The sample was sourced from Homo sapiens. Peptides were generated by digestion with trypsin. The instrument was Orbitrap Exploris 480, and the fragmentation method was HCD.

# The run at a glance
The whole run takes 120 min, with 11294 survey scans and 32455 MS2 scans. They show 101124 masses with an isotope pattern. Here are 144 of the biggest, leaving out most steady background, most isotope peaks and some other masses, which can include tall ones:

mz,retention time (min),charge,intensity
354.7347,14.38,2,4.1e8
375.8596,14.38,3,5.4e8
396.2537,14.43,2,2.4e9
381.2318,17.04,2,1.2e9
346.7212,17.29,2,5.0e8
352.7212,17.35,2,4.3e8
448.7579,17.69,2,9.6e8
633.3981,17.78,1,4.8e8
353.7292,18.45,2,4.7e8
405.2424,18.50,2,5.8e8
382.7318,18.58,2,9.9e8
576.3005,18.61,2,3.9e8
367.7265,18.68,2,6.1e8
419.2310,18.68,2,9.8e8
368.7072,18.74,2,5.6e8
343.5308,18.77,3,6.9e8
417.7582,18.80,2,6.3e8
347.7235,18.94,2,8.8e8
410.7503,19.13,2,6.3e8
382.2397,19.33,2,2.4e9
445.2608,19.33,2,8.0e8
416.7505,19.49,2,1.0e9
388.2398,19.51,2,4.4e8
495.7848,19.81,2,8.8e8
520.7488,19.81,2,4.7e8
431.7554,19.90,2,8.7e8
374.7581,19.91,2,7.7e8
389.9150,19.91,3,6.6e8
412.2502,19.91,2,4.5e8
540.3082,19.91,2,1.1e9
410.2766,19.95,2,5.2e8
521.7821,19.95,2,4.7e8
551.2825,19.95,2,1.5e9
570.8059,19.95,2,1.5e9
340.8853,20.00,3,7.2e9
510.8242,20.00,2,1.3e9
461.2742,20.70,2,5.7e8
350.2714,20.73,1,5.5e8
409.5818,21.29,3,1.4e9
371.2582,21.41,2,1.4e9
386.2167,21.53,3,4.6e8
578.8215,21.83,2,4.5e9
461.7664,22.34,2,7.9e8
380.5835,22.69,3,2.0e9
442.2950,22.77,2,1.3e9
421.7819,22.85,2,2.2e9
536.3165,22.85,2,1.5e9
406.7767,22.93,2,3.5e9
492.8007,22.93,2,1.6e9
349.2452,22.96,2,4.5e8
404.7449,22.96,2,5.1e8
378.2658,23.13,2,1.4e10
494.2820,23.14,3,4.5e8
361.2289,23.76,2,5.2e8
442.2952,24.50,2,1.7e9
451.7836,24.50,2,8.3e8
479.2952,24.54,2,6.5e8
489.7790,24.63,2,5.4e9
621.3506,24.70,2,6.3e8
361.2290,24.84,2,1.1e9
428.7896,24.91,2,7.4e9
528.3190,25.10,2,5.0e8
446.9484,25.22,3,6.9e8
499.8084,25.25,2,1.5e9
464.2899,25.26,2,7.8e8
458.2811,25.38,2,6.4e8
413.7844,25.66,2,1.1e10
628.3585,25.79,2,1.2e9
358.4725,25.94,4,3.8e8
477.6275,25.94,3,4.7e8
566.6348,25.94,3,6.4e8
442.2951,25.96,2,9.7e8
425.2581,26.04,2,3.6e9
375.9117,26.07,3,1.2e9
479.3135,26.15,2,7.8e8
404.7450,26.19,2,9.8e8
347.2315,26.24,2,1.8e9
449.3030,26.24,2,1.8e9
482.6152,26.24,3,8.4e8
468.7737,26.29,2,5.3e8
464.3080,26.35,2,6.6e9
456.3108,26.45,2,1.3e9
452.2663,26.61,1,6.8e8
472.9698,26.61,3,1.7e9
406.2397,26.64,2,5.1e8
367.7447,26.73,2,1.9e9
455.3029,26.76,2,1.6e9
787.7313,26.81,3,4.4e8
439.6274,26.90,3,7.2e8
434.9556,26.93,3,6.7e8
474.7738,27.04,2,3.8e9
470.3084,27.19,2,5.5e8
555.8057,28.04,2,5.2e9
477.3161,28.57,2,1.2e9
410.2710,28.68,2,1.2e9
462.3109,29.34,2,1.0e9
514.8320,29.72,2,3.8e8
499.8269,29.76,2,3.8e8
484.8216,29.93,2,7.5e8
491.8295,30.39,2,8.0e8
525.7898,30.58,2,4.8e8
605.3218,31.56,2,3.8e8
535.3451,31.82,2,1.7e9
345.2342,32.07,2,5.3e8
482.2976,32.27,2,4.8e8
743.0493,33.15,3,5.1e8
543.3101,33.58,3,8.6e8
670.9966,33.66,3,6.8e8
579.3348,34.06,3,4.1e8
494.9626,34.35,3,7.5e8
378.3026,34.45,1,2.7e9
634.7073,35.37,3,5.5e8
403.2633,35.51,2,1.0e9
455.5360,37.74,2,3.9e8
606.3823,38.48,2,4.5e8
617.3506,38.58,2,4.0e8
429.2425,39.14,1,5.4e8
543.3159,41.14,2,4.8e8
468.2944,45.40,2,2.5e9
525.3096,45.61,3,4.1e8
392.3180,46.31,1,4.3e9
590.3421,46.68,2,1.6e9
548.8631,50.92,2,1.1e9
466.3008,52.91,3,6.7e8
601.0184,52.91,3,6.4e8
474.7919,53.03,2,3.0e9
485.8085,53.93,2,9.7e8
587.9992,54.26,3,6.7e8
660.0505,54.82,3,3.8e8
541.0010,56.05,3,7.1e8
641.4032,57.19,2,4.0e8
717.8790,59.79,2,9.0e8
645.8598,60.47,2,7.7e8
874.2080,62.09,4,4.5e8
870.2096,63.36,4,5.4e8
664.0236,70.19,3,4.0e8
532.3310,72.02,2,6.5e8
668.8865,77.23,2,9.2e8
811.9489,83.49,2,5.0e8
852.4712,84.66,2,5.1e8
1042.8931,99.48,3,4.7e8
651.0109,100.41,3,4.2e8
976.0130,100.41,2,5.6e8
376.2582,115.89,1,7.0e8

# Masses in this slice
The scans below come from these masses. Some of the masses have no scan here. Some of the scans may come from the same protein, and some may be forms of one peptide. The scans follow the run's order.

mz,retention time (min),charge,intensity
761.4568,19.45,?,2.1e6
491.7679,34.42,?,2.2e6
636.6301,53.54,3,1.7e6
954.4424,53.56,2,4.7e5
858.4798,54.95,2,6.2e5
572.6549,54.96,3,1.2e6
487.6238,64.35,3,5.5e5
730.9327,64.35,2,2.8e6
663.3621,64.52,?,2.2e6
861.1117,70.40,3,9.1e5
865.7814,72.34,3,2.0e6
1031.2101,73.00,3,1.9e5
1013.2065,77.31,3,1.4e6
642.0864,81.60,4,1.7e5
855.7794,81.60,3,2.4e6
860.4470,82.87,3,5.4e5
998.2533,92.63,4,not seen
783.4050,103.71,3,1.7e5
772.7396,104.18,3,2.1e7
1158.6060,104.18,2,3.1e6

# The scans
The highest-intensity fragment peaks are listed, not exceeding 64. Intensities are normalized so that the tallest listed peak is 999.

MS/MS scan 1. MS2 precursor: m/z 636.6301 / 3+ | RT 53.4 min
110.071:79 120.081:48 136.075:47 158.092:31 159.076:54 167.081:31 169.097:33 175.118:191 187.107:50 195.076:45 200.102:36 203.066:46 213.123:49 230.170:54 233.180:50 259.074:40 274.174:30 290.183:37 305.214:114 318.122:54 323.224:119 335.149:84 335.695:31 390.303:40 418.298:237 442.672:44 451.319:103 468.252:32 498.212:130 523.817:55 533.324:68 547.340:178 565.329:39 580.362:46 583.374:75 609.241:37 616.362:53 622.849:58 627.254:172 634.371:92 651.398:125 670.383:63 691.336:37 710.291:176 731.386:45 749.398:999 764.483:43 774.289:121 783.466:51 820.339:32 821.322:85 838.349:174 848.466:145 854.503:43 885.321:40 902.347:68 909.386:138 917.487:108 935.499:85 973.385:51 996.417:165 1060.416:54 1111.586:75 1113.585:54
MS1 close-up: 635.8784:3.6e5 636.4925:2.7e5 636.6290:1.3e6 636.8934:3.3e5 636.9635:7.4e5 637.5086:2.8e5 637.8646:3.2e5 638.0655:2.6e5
Peak annotations: 175.12: y1; 335.15: y2; 498.21: y3; 627.25: y4; 774.29: y5; 902.35: y6; 973.39: y7; 1060.42: y8; 418.30: b1; 547.34: b2; 634.37: b3; 749.40: b4; 848.47: b5; 935.50: b6; 158.09: y1-NH3; 318.12: y2-NH3; 609.24: y4-H2O; 710.29: y5-CH4SO; 838.35: y6-CH4SO; 885.32: y6-NH3; 442.67: y6-H2O^2+; 909.39: y7-CH4SO; 996.42: y8-CH4SO; 616.36: b3-H2O; 731.39: b4-H2O; 917.49: b6-H2O; 390.30: a1; 159.08: internal-SA; 169.10: internal-VS-H2O; 187.11: internal-VS; 200.10: internal-AQ; 203.07: internal-SD; 136.08: imm Y; 305.21: intact tag
Likeliest peptide: (tmtpro)-LESDVSAQM(ox)EYC(cam)R
ID confidence: secure
Other possibilities: none found
From: Fibrinogen beta chain (FGB, P02675)

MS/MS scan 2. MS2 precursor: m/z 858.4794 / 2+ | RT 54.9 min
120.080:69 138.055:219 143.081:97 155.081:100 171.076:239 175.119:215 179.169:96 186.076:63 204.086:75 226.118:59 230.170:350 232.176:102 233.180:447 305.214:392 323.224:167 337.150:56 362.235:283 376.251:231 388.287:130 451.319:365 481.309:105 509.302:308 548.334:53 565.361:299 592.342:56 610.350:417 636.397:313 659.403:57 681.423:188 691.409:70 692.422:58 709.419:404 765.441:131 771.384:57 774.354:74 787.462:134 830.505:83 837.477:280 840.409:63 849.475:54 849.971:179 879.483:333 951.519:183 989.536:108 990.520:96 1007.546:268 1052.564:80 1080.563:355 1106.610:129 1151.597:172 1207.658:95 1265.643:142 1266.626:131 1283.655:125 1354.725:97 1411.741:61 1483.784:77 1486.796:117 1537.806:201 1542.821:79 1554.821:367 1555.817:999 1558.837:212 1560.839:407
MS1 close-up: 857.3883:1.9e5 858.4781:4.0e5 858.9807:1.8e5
Peak annotations: 451.32: y1; 565.36: y2; 636.40: y3; 765.44: y4; 879.48: y5; 1007.55: y6; 1106.61: y7; 1207.66: y8; 1354.73: y9; 362.24: b1; 509.30: b2; 610.35: b3; 709.42: b4; 837.48: b5; 951.52: b6; 1080.56: b7; 1151.60: b8; 1265.64: b9; 548.33: y2-NH3; 989.54: y6-H2O; 990.52: y6-NH3; 592.34: b3-H2O; 691.41: b4-H2O; 481.31: a2; 681.42: a4; 1052.56: a7; 849.48: precursor-H2O^2+; 849.97: precursor-NH3^2+; 120.08: imm F; 305.21: intact tag
Likeliest peptide: (tmtpro)-GFTVQNEANK(tmtpro)
ID confidence: secure
Other possibilities: none found
From: Fibrinogen beta chain (FGB, P02675)

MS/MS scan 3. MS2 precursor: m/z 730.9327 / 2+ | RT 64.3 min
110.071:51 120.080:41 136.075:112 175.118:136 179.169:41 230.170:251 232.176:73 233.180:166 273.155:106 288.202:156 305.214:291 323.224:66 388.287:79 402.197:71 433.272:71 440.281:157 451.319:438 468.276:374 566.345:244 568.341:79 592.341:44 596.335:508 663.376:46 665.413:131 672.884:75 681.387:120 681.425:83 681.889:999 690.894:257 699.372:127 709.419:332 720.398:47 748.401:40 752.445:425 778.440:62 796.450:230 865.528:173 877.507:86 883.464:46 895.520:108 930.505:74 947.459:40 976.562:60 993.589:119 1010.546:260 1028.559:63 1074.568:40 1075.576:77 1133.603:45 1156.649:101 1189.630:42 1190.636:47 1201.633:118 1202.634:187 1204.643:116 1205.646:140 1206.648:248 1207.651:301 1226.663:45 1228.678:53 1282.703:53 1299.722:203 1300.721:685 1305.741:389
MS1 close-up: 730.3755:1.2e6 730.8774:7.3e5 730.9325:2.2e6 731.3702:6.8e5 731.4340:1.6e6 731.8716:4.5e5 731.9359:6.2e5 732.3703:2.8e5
Peak annotations: 451.32: y1; 566.35: y2; 665.41: y3; 752.45: y4; 865.53: y5; 433.27: y5^2+; 993.59: y6; 468.28: b1; 596.34: b2; 709.42: b3; 796.45: b4; 895.52: b5; 1010.55: b6; 976.56: y6-NH3; 778.44: b4-H2O; 877.51: b5-H2O; 440.28: a1; 568.34: a2; 681.43: a3; 136.08: imm Y; 305.21: intact tag
Likeliest peptide: (tmtpro)-YQISVN(deam)K(tmtpro)
ID confidence: secure
Other possibilities: none found
From: Fibrinogen beta chain (FGB, P02675)

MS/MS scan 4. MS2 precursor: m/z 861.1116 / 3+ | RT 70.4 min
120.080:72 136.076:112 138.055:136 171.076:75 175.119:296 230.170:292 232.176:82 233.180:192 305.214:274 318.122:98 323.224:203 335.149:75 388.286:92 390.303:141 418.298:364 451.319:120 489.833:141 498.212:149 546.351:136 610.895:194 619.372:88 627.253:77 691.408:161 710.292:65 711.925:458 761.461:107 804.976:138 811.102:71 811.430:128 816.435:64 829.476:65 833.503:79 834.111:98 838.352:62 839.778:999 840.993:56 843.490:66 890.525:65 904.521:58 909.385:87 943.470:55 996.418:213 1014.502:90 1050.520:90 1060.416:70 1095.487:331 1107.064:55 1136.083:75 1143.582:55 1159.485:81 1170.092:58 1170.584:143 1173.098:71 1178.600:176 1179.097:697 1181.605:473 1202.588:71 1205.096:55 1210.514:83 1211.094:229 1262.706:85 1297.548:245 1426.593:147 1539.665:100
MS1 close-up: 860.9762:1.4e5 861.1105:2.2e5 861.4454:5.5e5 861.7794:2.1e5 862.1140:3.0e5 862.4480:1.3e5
Against scan 1, the neutral mass is about 673.44 Da heavier. The peaks in common include that scan's b1, y1, y2, y3, y4 and y8.
Peak annotations: 175.12: y1; 335.15: y2; 498.21: y3; 627.25: y4; 1060.42: y8; 1159.49: y9; 418.30: b1; 546.35: b2; 489.83: b3^2+; 610.90: b5^2+; 711.93: b7^2+; 761.46: b8^2+; 804.98: b9^2+; 904.52: b11^2+; 318.12: y2-NH3; 710.29: y5-CH4SO; 838.35: y6-CH4SO; 909.39: y7-CH4SO; 996.42: y8-CH4SO; 1095.49: y9-CH4SO; 1210.51: y10-CH4SO; 1297.55: y11-CH4SO; 1426.59: y12-CH4SO; 1539.67: y13-CH4SO; 390.30: a1; 839.78: precursor-CH4SO^3+; 136.08: imm Y; 305.21: intact tag
Likeliest peptide: (tmtpro)-IQK(tmtpro)LESDVSAQM(ox)EYC(cam)R
ID confidence: secure
Other possibilities: none found
From: Fibrinogen beta chain (FGB, P02675)

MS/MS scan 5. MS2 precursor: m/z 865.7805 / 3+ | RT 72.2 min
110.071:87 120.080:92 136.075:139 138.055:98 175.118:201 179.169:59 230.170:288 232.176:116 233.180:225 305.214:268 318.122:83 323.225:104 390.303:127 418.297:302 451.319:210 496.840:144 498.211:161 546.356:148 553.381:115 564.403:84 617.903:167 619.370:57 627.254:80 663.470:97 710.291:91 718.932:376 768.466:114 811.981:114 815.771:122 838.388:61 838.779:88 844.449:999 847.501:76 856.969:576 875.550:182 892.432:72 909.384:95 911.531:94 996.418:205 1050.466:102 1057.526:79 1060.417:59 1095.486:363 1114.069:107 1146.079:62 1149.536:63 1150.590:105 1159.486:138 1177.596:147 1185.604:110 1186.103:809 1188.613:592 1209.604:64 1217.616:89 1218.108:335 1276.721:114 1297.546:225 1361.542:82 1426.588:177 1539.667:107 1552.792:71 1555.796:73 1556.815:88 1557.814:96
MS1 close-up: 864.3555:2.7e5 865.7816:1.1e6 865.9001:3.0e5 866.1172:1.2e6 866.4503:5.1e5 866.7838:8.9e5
Against scan 4, the neutral mass is about 14.01 Da heavier. Recurring here: that scan's b1, b2, y1, y3, y4, y8 and y9. Shifted by that mass, divided by the ion's charge: that scan's b5^2+ to 617.90, b7^2+ to 718.93, b8^2+ to 768.47, b9^2+ to 811.98, b11^2+ to 911.53.
Peak annotations: 175.12: y1; 498.21: y3; 627.25: y4; 1060.42: y8; 1159.49: y9; 1361.54: y11; 418.30: b1; 546.36: b2; 617.90: b5^2+; 718.93: b7^2+; 768.47: b8^2+; 811.98: b9^2+; 847.50: b10^2+; 911.53: b11^2+; 318.12: y2-NH3; 710.29: y5-CH4SO; 909.38: y7-CH4SO; 996.42: y8-CH4SO; 1095.49: y9-CH4SO; 1297.55: y11-CH4SO; 390.30: a1; 844.45: precursor-CH4SO^3+; 136.08: imm Y; 305.21: intact tag
Likeliest peptide: (tmtpro)-IQK(tmtpro)LE(me)SDVSAQM(ox)EYC(cam)R
ID confidence: uncertain
Other possibilities: none found
From: Fibrinogen beta chain (FGB, P02675), if the peptide is right

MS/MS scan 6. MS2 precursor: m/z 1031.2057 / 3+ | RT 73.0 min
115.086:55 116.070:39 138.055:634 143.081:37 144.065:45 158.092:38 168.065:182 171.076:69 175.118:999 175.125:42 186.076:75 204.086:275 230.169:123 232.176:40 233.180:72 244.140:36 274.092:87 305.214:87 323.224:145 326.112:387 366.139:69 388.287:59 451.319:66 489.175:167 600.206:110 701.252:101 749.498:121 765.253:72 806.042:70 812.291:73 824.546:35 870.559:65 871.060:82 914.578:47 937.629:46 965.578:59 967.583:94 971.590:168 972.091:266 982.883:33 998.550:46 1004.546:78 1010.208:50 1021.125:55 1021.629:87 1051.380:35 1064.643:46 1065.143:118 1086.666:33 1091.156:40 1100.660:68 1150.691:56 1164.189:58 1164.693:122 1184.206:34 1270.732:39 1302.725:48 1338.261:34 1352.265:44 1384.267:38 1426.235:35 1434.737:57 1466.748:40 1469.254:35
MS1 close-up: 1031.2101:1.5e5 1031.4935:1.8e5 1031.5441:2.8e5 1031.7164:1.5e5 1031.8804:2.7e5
Peak annotations: 175.12: y1; 326.11: y2; 489.18: y3; 765.25: y5; 1051.38: y8; 824.55: b2; 937.63: b3; 749.50: b5^2+; 806.04: b6^2+; 870.56: b7^2+; 971.59: b9^2+; 1021.13: b10^2+; 1064.64: b11^2+; 1164.19: b13^2+; 158.09: y1-NH3; 600.21: y4-H2O; 701.25: y5-CH4SO; 1091.16: b12-H2O^2+; 305.21: intact tag; 871.06: b7^2+ iso1; 972.09: b9^2+ iso1; 1021.63: b10^2+ iso1; 1164.69: b13^2+ iso1
Likeliest peptide: (tmtpro)-SK(tmtpro)IQK(tmtpro)LESDVSAQM(ox)EYC(triox)R
ID confidence: probable
Other possibilities: none found
From: Fibrinogen beta chain (FGB, P02675)

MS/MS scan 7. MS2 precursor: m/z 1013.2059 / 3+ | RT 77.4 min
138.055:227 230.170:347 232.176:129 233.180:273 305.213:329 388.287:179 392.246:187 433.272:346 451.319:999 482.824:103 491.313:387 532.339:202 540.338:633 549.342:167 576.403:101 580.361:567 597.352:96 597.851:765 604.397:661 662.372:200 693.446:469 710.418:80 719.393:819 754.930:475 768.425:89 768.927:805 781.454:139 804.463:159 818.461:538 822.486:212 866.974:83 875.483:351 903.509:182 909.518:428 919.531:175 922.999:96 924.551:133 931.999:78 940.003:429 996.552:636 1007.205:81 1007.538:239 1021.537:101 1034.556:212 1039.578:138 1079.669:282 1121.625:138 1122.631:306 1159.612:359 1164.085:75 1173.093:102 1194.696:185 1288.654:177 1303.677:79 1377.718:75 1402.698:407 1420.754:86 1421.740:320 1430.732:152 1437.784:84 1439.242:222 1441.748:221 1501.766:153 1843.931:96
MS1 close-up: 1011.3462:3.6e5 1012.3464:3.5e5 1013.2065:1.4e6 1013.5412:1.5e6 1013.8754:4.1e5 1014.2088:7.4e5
Peak annotations: 451.32: y1; 580.36: y2; 693.45: y3; 822.49: y4; 909.52: y5; 996.55: y6; 1159.61: y7; 1288.65: y8; 1402.70: y9; 1501.77: y10; 1843.93: y13; 433.27: b1; 532.34: b2; 482.82: b3^2+; 1079.67: b4; 540.34: b4^2+; 1194.70: b5; 597.85: b5^2+; 662.37: b6^2+; 1437.78: b7; 719.39: b7^2+; 768.93: b8^2+; 818.46: b9^2+; 875.48: b10^2+; 940.00: b11^2+; 1021.54: b12^2+; 1173.09: b15^2+; 1420.75: b7-NH3; 866.97: b10-NH3^2+; 1164.09: b15-H2O^2+; 1007.21: precursor-H2O^3+; 1007.54: precursor-NH3^3+; 305.21: intact tag
Likeliest peptide: (tmtpro)-QVK(tmtpro)DN(deam)ENVVNEYSSELEK(tmtpro)
ID confidence: secure
Other possibilities: none found
From: Fibrinogen beta chain (FGB, P02675)

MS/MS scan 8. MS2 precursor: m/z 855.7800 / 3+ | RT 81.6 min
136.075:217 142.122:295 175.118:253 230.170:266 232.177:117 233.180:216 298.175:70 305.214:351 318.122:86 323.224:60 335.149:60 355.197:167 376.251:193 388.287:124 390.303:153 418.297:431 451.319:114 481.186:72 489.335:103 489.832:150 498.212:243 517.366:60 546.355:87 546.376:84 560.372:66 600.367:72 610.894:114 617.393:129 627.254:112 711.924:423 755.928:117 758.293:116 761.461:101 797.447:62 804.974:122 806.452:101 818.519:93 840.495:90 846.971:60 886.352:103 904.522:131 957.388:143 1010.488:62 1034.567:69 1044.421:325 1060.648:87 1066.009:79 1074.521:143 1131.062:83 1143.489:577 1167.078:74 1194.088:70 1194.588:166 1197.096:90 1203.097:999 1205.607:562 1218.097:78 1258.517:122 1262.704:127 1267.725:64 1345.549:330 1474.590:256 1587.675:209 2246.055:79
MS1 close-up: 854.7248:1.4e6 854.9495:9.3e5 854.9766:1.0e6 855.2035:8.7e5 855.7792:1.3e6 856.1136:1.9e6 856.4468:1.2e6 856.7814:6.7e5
Relative to scan 4, this peptide measures about 15.99 Da lighter. The peaks in common include scan 4's b7^2+, b8^2+, b9^2+, b11^2+, y1, y2, y3 and y4. Shifted by that mass: scan 4's y8 to 1044.42, y9 to 1143.49.
Peak annotations: 175.12: y1; 335.15: y2; 498.21: y3; 627.25: y4; 758.29: y5; 886.35: y6; 957.39: y7; 1044.42: y8; 1143.49: y9; 1258.52: y10; 1345.55: y11; 1474.59: y12; 1587.68: y13; 1010.49: y14^2+; 1074.52: y15^2+; 418.30: b1; 546.36: b2; 489.83: b3^2+; 546.38: b4^2+; 610.89: b5^2+; 711.92: b7^2+; 761.46: b8^2+; 804.97: b9^2+; 840.50: b10^2+; 904.52: b11^2+; 1034.57: b13^2+; 318.12: y2-NH3; 481.19: y3-NH3; 1066.01: y15-NH3^2+; 390.30: a1; 136.08: imm Y; 305.21: intact tag
Likeliest peptide: (tmtpro)-IQK(tmtpro)LESDVSAQMEYC(cam)R
ID confidence: secure
Other possibilities: none found
From: Fibrinogen beta chain (FGB, P02675)

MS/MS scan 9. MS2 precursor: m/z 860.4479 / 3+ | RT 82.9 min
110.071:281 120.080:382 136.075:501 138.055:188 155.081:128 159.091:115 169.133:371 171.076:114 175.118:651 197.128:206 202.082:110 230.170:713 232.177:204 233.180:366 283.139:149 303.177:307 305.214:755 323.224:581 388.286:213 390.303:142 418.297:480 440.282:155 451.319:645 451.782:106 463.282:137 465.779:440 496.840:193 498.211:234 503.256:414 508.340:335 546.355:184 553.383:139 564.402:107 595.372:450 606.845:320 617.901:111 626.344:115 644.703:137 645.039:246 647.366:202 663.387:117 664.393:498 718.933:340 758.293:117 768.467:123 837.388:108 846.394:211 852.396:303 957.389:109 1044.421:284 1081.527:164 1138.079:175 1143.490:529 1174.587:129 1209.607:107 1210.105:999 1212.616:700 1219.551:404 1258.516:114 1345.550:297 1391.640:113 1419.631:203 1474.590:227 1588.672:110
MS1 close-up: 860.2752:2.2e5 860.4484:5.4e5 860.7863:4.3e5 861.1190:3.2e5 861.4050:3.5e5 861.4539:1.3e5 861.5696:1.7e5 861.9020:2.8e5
Peak annotations: no ion series assigned
Likeliest peptide: no confident match

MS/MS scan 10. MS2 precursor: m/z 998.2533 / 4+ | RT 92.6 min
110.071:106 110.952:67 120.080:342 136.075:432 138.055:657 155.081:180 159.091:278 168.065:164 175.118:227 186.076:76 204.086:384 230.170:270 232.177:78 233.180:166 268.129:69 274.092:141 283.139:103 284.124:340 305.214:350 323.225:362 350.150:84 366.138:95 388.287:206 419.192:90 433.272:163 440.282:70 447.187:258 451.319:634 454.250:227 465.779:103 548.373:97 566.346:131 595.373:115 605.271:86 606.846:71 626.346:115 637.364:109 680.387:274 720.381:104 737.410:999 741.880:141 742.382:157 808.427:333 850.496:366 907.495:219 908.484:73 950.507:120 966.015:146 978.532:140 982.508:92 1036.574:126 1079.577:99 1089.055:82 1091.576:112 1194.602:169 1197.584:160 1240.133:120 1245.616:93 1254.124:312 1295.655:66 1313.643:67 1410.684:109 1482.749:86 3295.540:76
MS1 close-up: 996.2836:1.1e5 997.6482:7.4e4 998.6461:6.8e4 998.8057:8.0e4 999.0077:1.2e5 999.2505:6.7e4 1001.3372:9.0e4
Peak annotations: 451.32: y1; 566.35: y2; 680.39: y3; 737.41: y4; 850.50: y5; 1036.57: y6; 1482.75: y10; 741.88: y10^2+; 433.27: b1; 637.36: b3; 808.43: b5; 907.50: b6; 978.53: b7; 1079.58: b8; 1194.60: b9; 1295.66: b10; 1410.68: b11; 950.51: b13^2+; 1089.06: b15^2+; 1197.58: b17^2+; 1254.12: b18^2+; 720.38: y4-NH3; 1245.62: b18-NH3^2+; 155.08: internal-PG; 284.12: internal-PGE; 350.15: internal-YW; 447.19: internal-PGEY; 120.08: imm F; 136.08: imm Y; 159.09: imm W; 305.21: intact tag; 742.38: y10^2+ iso1
Likeliest peptide: (tmtpro)-QGFGNVATN(deam)TDGK(tmtpro)NYC(cam)GLPGEYWLGNDK(tmtpro) selected as M+1
ID confidence: probable
Other possibilities: none found
From: Fibrinogen beta chain (FGB, P02675)

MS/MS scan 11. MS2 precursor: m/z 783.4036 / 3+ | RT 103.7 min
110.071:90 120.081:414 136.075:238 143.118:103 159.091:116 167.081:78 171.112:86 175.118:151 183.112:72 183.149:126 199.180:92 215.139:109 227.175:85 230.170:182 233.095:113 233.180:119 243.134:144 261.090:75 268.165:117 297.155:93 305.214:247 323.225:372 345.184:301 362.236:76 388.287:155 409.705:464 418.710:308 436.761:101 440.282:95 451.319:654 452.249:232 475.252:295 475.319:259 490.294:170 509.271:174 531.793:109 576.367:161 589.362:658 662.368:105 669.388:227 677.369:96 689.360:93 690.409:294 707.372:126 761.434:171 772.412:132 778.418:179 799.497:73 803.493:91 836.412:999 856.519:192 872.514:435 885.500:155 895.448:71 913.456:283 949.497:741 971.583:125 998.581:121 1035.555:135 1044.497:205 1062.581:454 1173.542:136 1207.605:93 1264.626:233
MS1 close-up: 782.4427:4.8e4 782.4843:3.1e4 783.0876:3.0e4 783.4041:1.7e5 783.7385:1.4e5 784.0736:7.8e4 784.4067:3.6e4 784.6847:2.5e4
Peak annotations: 451.32: y1; 669.39: y2; 913.46: y4; 1044.50: y5; 1173.54: y6; 452.25: b1; 509.27: b2; 707.37: b4; 836.41: b5; 949.50: b6; 1062.58: b7; 895.45: y4-H2O; 689.36: b4-H2O; 772.41: b5-CH4SO; 885.50: b6-CH4SO; 998.58: b7-CH4SO; 159.09: imm W; 305.21: intact tag
Likeliest peptide: (tmtpro)-M(ox)GPTELLIEMEDW(diox)K(tmtpro)
ID confidence: probable
Other possibilities: none found
From: Fibrinogen beta chain (FGB, P02675)

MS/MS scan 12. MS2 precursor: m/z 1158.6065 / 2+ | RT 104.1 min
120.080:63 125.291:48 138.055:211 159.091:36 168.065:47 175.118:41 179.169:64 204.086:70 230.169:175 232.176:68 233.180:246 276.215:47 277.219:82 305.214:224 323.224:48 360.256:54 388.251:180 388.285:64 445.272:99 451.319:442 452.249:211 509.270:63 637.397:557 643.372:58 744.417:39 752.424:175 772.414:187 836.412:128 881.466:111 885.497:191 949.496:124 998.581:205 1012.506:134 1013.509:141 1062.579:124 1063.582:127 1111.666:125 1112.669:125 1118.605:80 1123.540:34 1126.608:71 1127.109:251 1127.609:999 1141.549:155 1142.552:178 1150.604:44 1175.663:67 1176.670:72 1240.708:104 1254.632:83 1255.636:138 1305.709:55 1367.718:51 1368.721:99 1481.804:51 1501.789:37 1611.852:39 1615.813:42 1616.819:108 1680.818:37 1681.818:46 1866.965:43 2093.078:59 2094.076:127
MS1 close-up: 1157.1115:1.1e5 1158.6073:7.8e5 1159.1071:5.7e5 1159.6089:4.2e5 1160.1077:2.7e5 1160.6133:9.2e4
Relative to scan 11, this peptide measures about 31.99 Da lighter. The peaks in common include scan 11's b1, b2, b5, b6, b7 and y1. Shifted by that mass: scan 11's y2 to 637.40, y4 to 881.47, y5 to 1012.51, y6 to 1141.55.
Peak annotations: 451.32: y1; 637.40: y2; 752.42: y3; 881.47: y4; 1012.51: y5; 1141.55: y6; 1254.63: y7; 1367.72: y8; 452.25: b1; 509.27: b2; 836.41: b5; 949.50: b6; 1062.58: b7; 1175.66: b8; 1123.54: y6-H2O; 445.27: b2-CH4SO; 643.37: b4-CH4SO; 772.41: b5-CH4SO; 885.50: b6-CH4SO; 998.58: b7-CH4SO; 1111.67: b8-CH4SO; 1240.71: b9-CH4SO; 1615.81: b12-CH4SO; 1126.61: precursor-CH4SO^2+; 159.09: imm W; 305.21: intact tag; 1013.51: y5 iso1; 1063.58: b7 iso1; 1112.67: b8-CH4SO iso1; 1142.55: y6 iso1; 1176.67: b8 iso1
Likeliest peptide: (tmtpro)-M(ox)GPTELLIEMEDWK(tmtpro)
ID confidence: secure
Other possibilities: none found
From: Fibrinogen beta chain (FGB, P02675)

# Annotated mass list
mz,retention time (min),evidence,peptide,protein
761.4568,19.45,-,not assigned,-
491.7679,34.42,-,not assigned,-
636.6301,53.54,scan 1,(tmtpro)-LESDVSAQM(ox)EYC(cam)R,FGB
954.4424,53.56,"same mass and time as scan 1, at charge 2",(tmtpro)-LESDVSAQM(ox)EYC(cam)R,FGB
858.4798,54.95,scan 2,(tmtpro)-GFTVQNEANK(tmtpro),FGB
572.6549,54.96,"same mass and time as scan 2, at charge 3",(tmtpro)-GFTVQNEANK(tmtpro),FGB
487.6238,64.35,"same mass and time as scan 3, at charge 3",(tmtpro)-YQISVN(deam)K(tmtpro),FGB
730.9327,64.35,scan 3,(tmtpro)-YQISVN(deam)K(tmtpro),FGB
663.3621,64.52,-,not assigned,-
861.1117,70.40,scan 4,(tmtpro)-IQK(tmtpro)LESDVSAQM(ox)EYC(cam)R,FGB
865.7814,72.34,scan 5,(tmtpro)-IQK(tmtpro)LE(me)SDVSAQM(ox)EYC(cam)R (uncertain),"FGB, if the peptide is right"
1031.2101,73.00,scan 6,(tmtpro)-SK(tmtpro)IQK(tmtpro)LESDVSAQM(ox)EYC(triox)R,FGB
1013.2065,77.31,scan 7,(tmtpro)-QVK(tmtpro)DN(deam)ENVVNEYSSELEK(tmtpro),FGB
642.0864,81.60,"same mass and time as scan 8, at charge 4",(tmtpro)-IQK(tmtpro)LESDVSAQMEYC(cam)R,FGB
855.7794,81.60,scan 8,(tmtpro)-IQK(tmtpro)LESDVSAQMEYC(cam)R,FGB
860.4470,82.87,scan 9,not assigned,-
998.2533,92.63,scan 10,(tmtpro)-QGFGNVATN(deam)TDGK(tmtpro)NYC(cam)GLPGEYWLGNDK(tmtpro) selected as M+1,FGB
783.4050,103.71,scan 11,(tmtpro)-M(ox)GPTELLIEMEDW(diox)K(tmtpro),FGB
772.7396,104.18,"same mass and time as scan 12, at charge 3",(tmtpro)-M(ox)GPTELLIEMEDWK(tmtpro),FGB
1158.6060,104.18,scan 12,(tmtpro)-M(ox)GPTELLIEMEDWK(tmtpro),FGB

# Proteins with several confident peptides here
- Scans 1, 2, 3, 4, 6, 7, 8, 10, 11 and 12: 8 peptides of Fibrinogen beta chain (FGB, P02675). These scans cover residues 161-178, 207-224, 301-328, 335-348 and 358-374 of its 491 residues. Scan 5 may belong here too.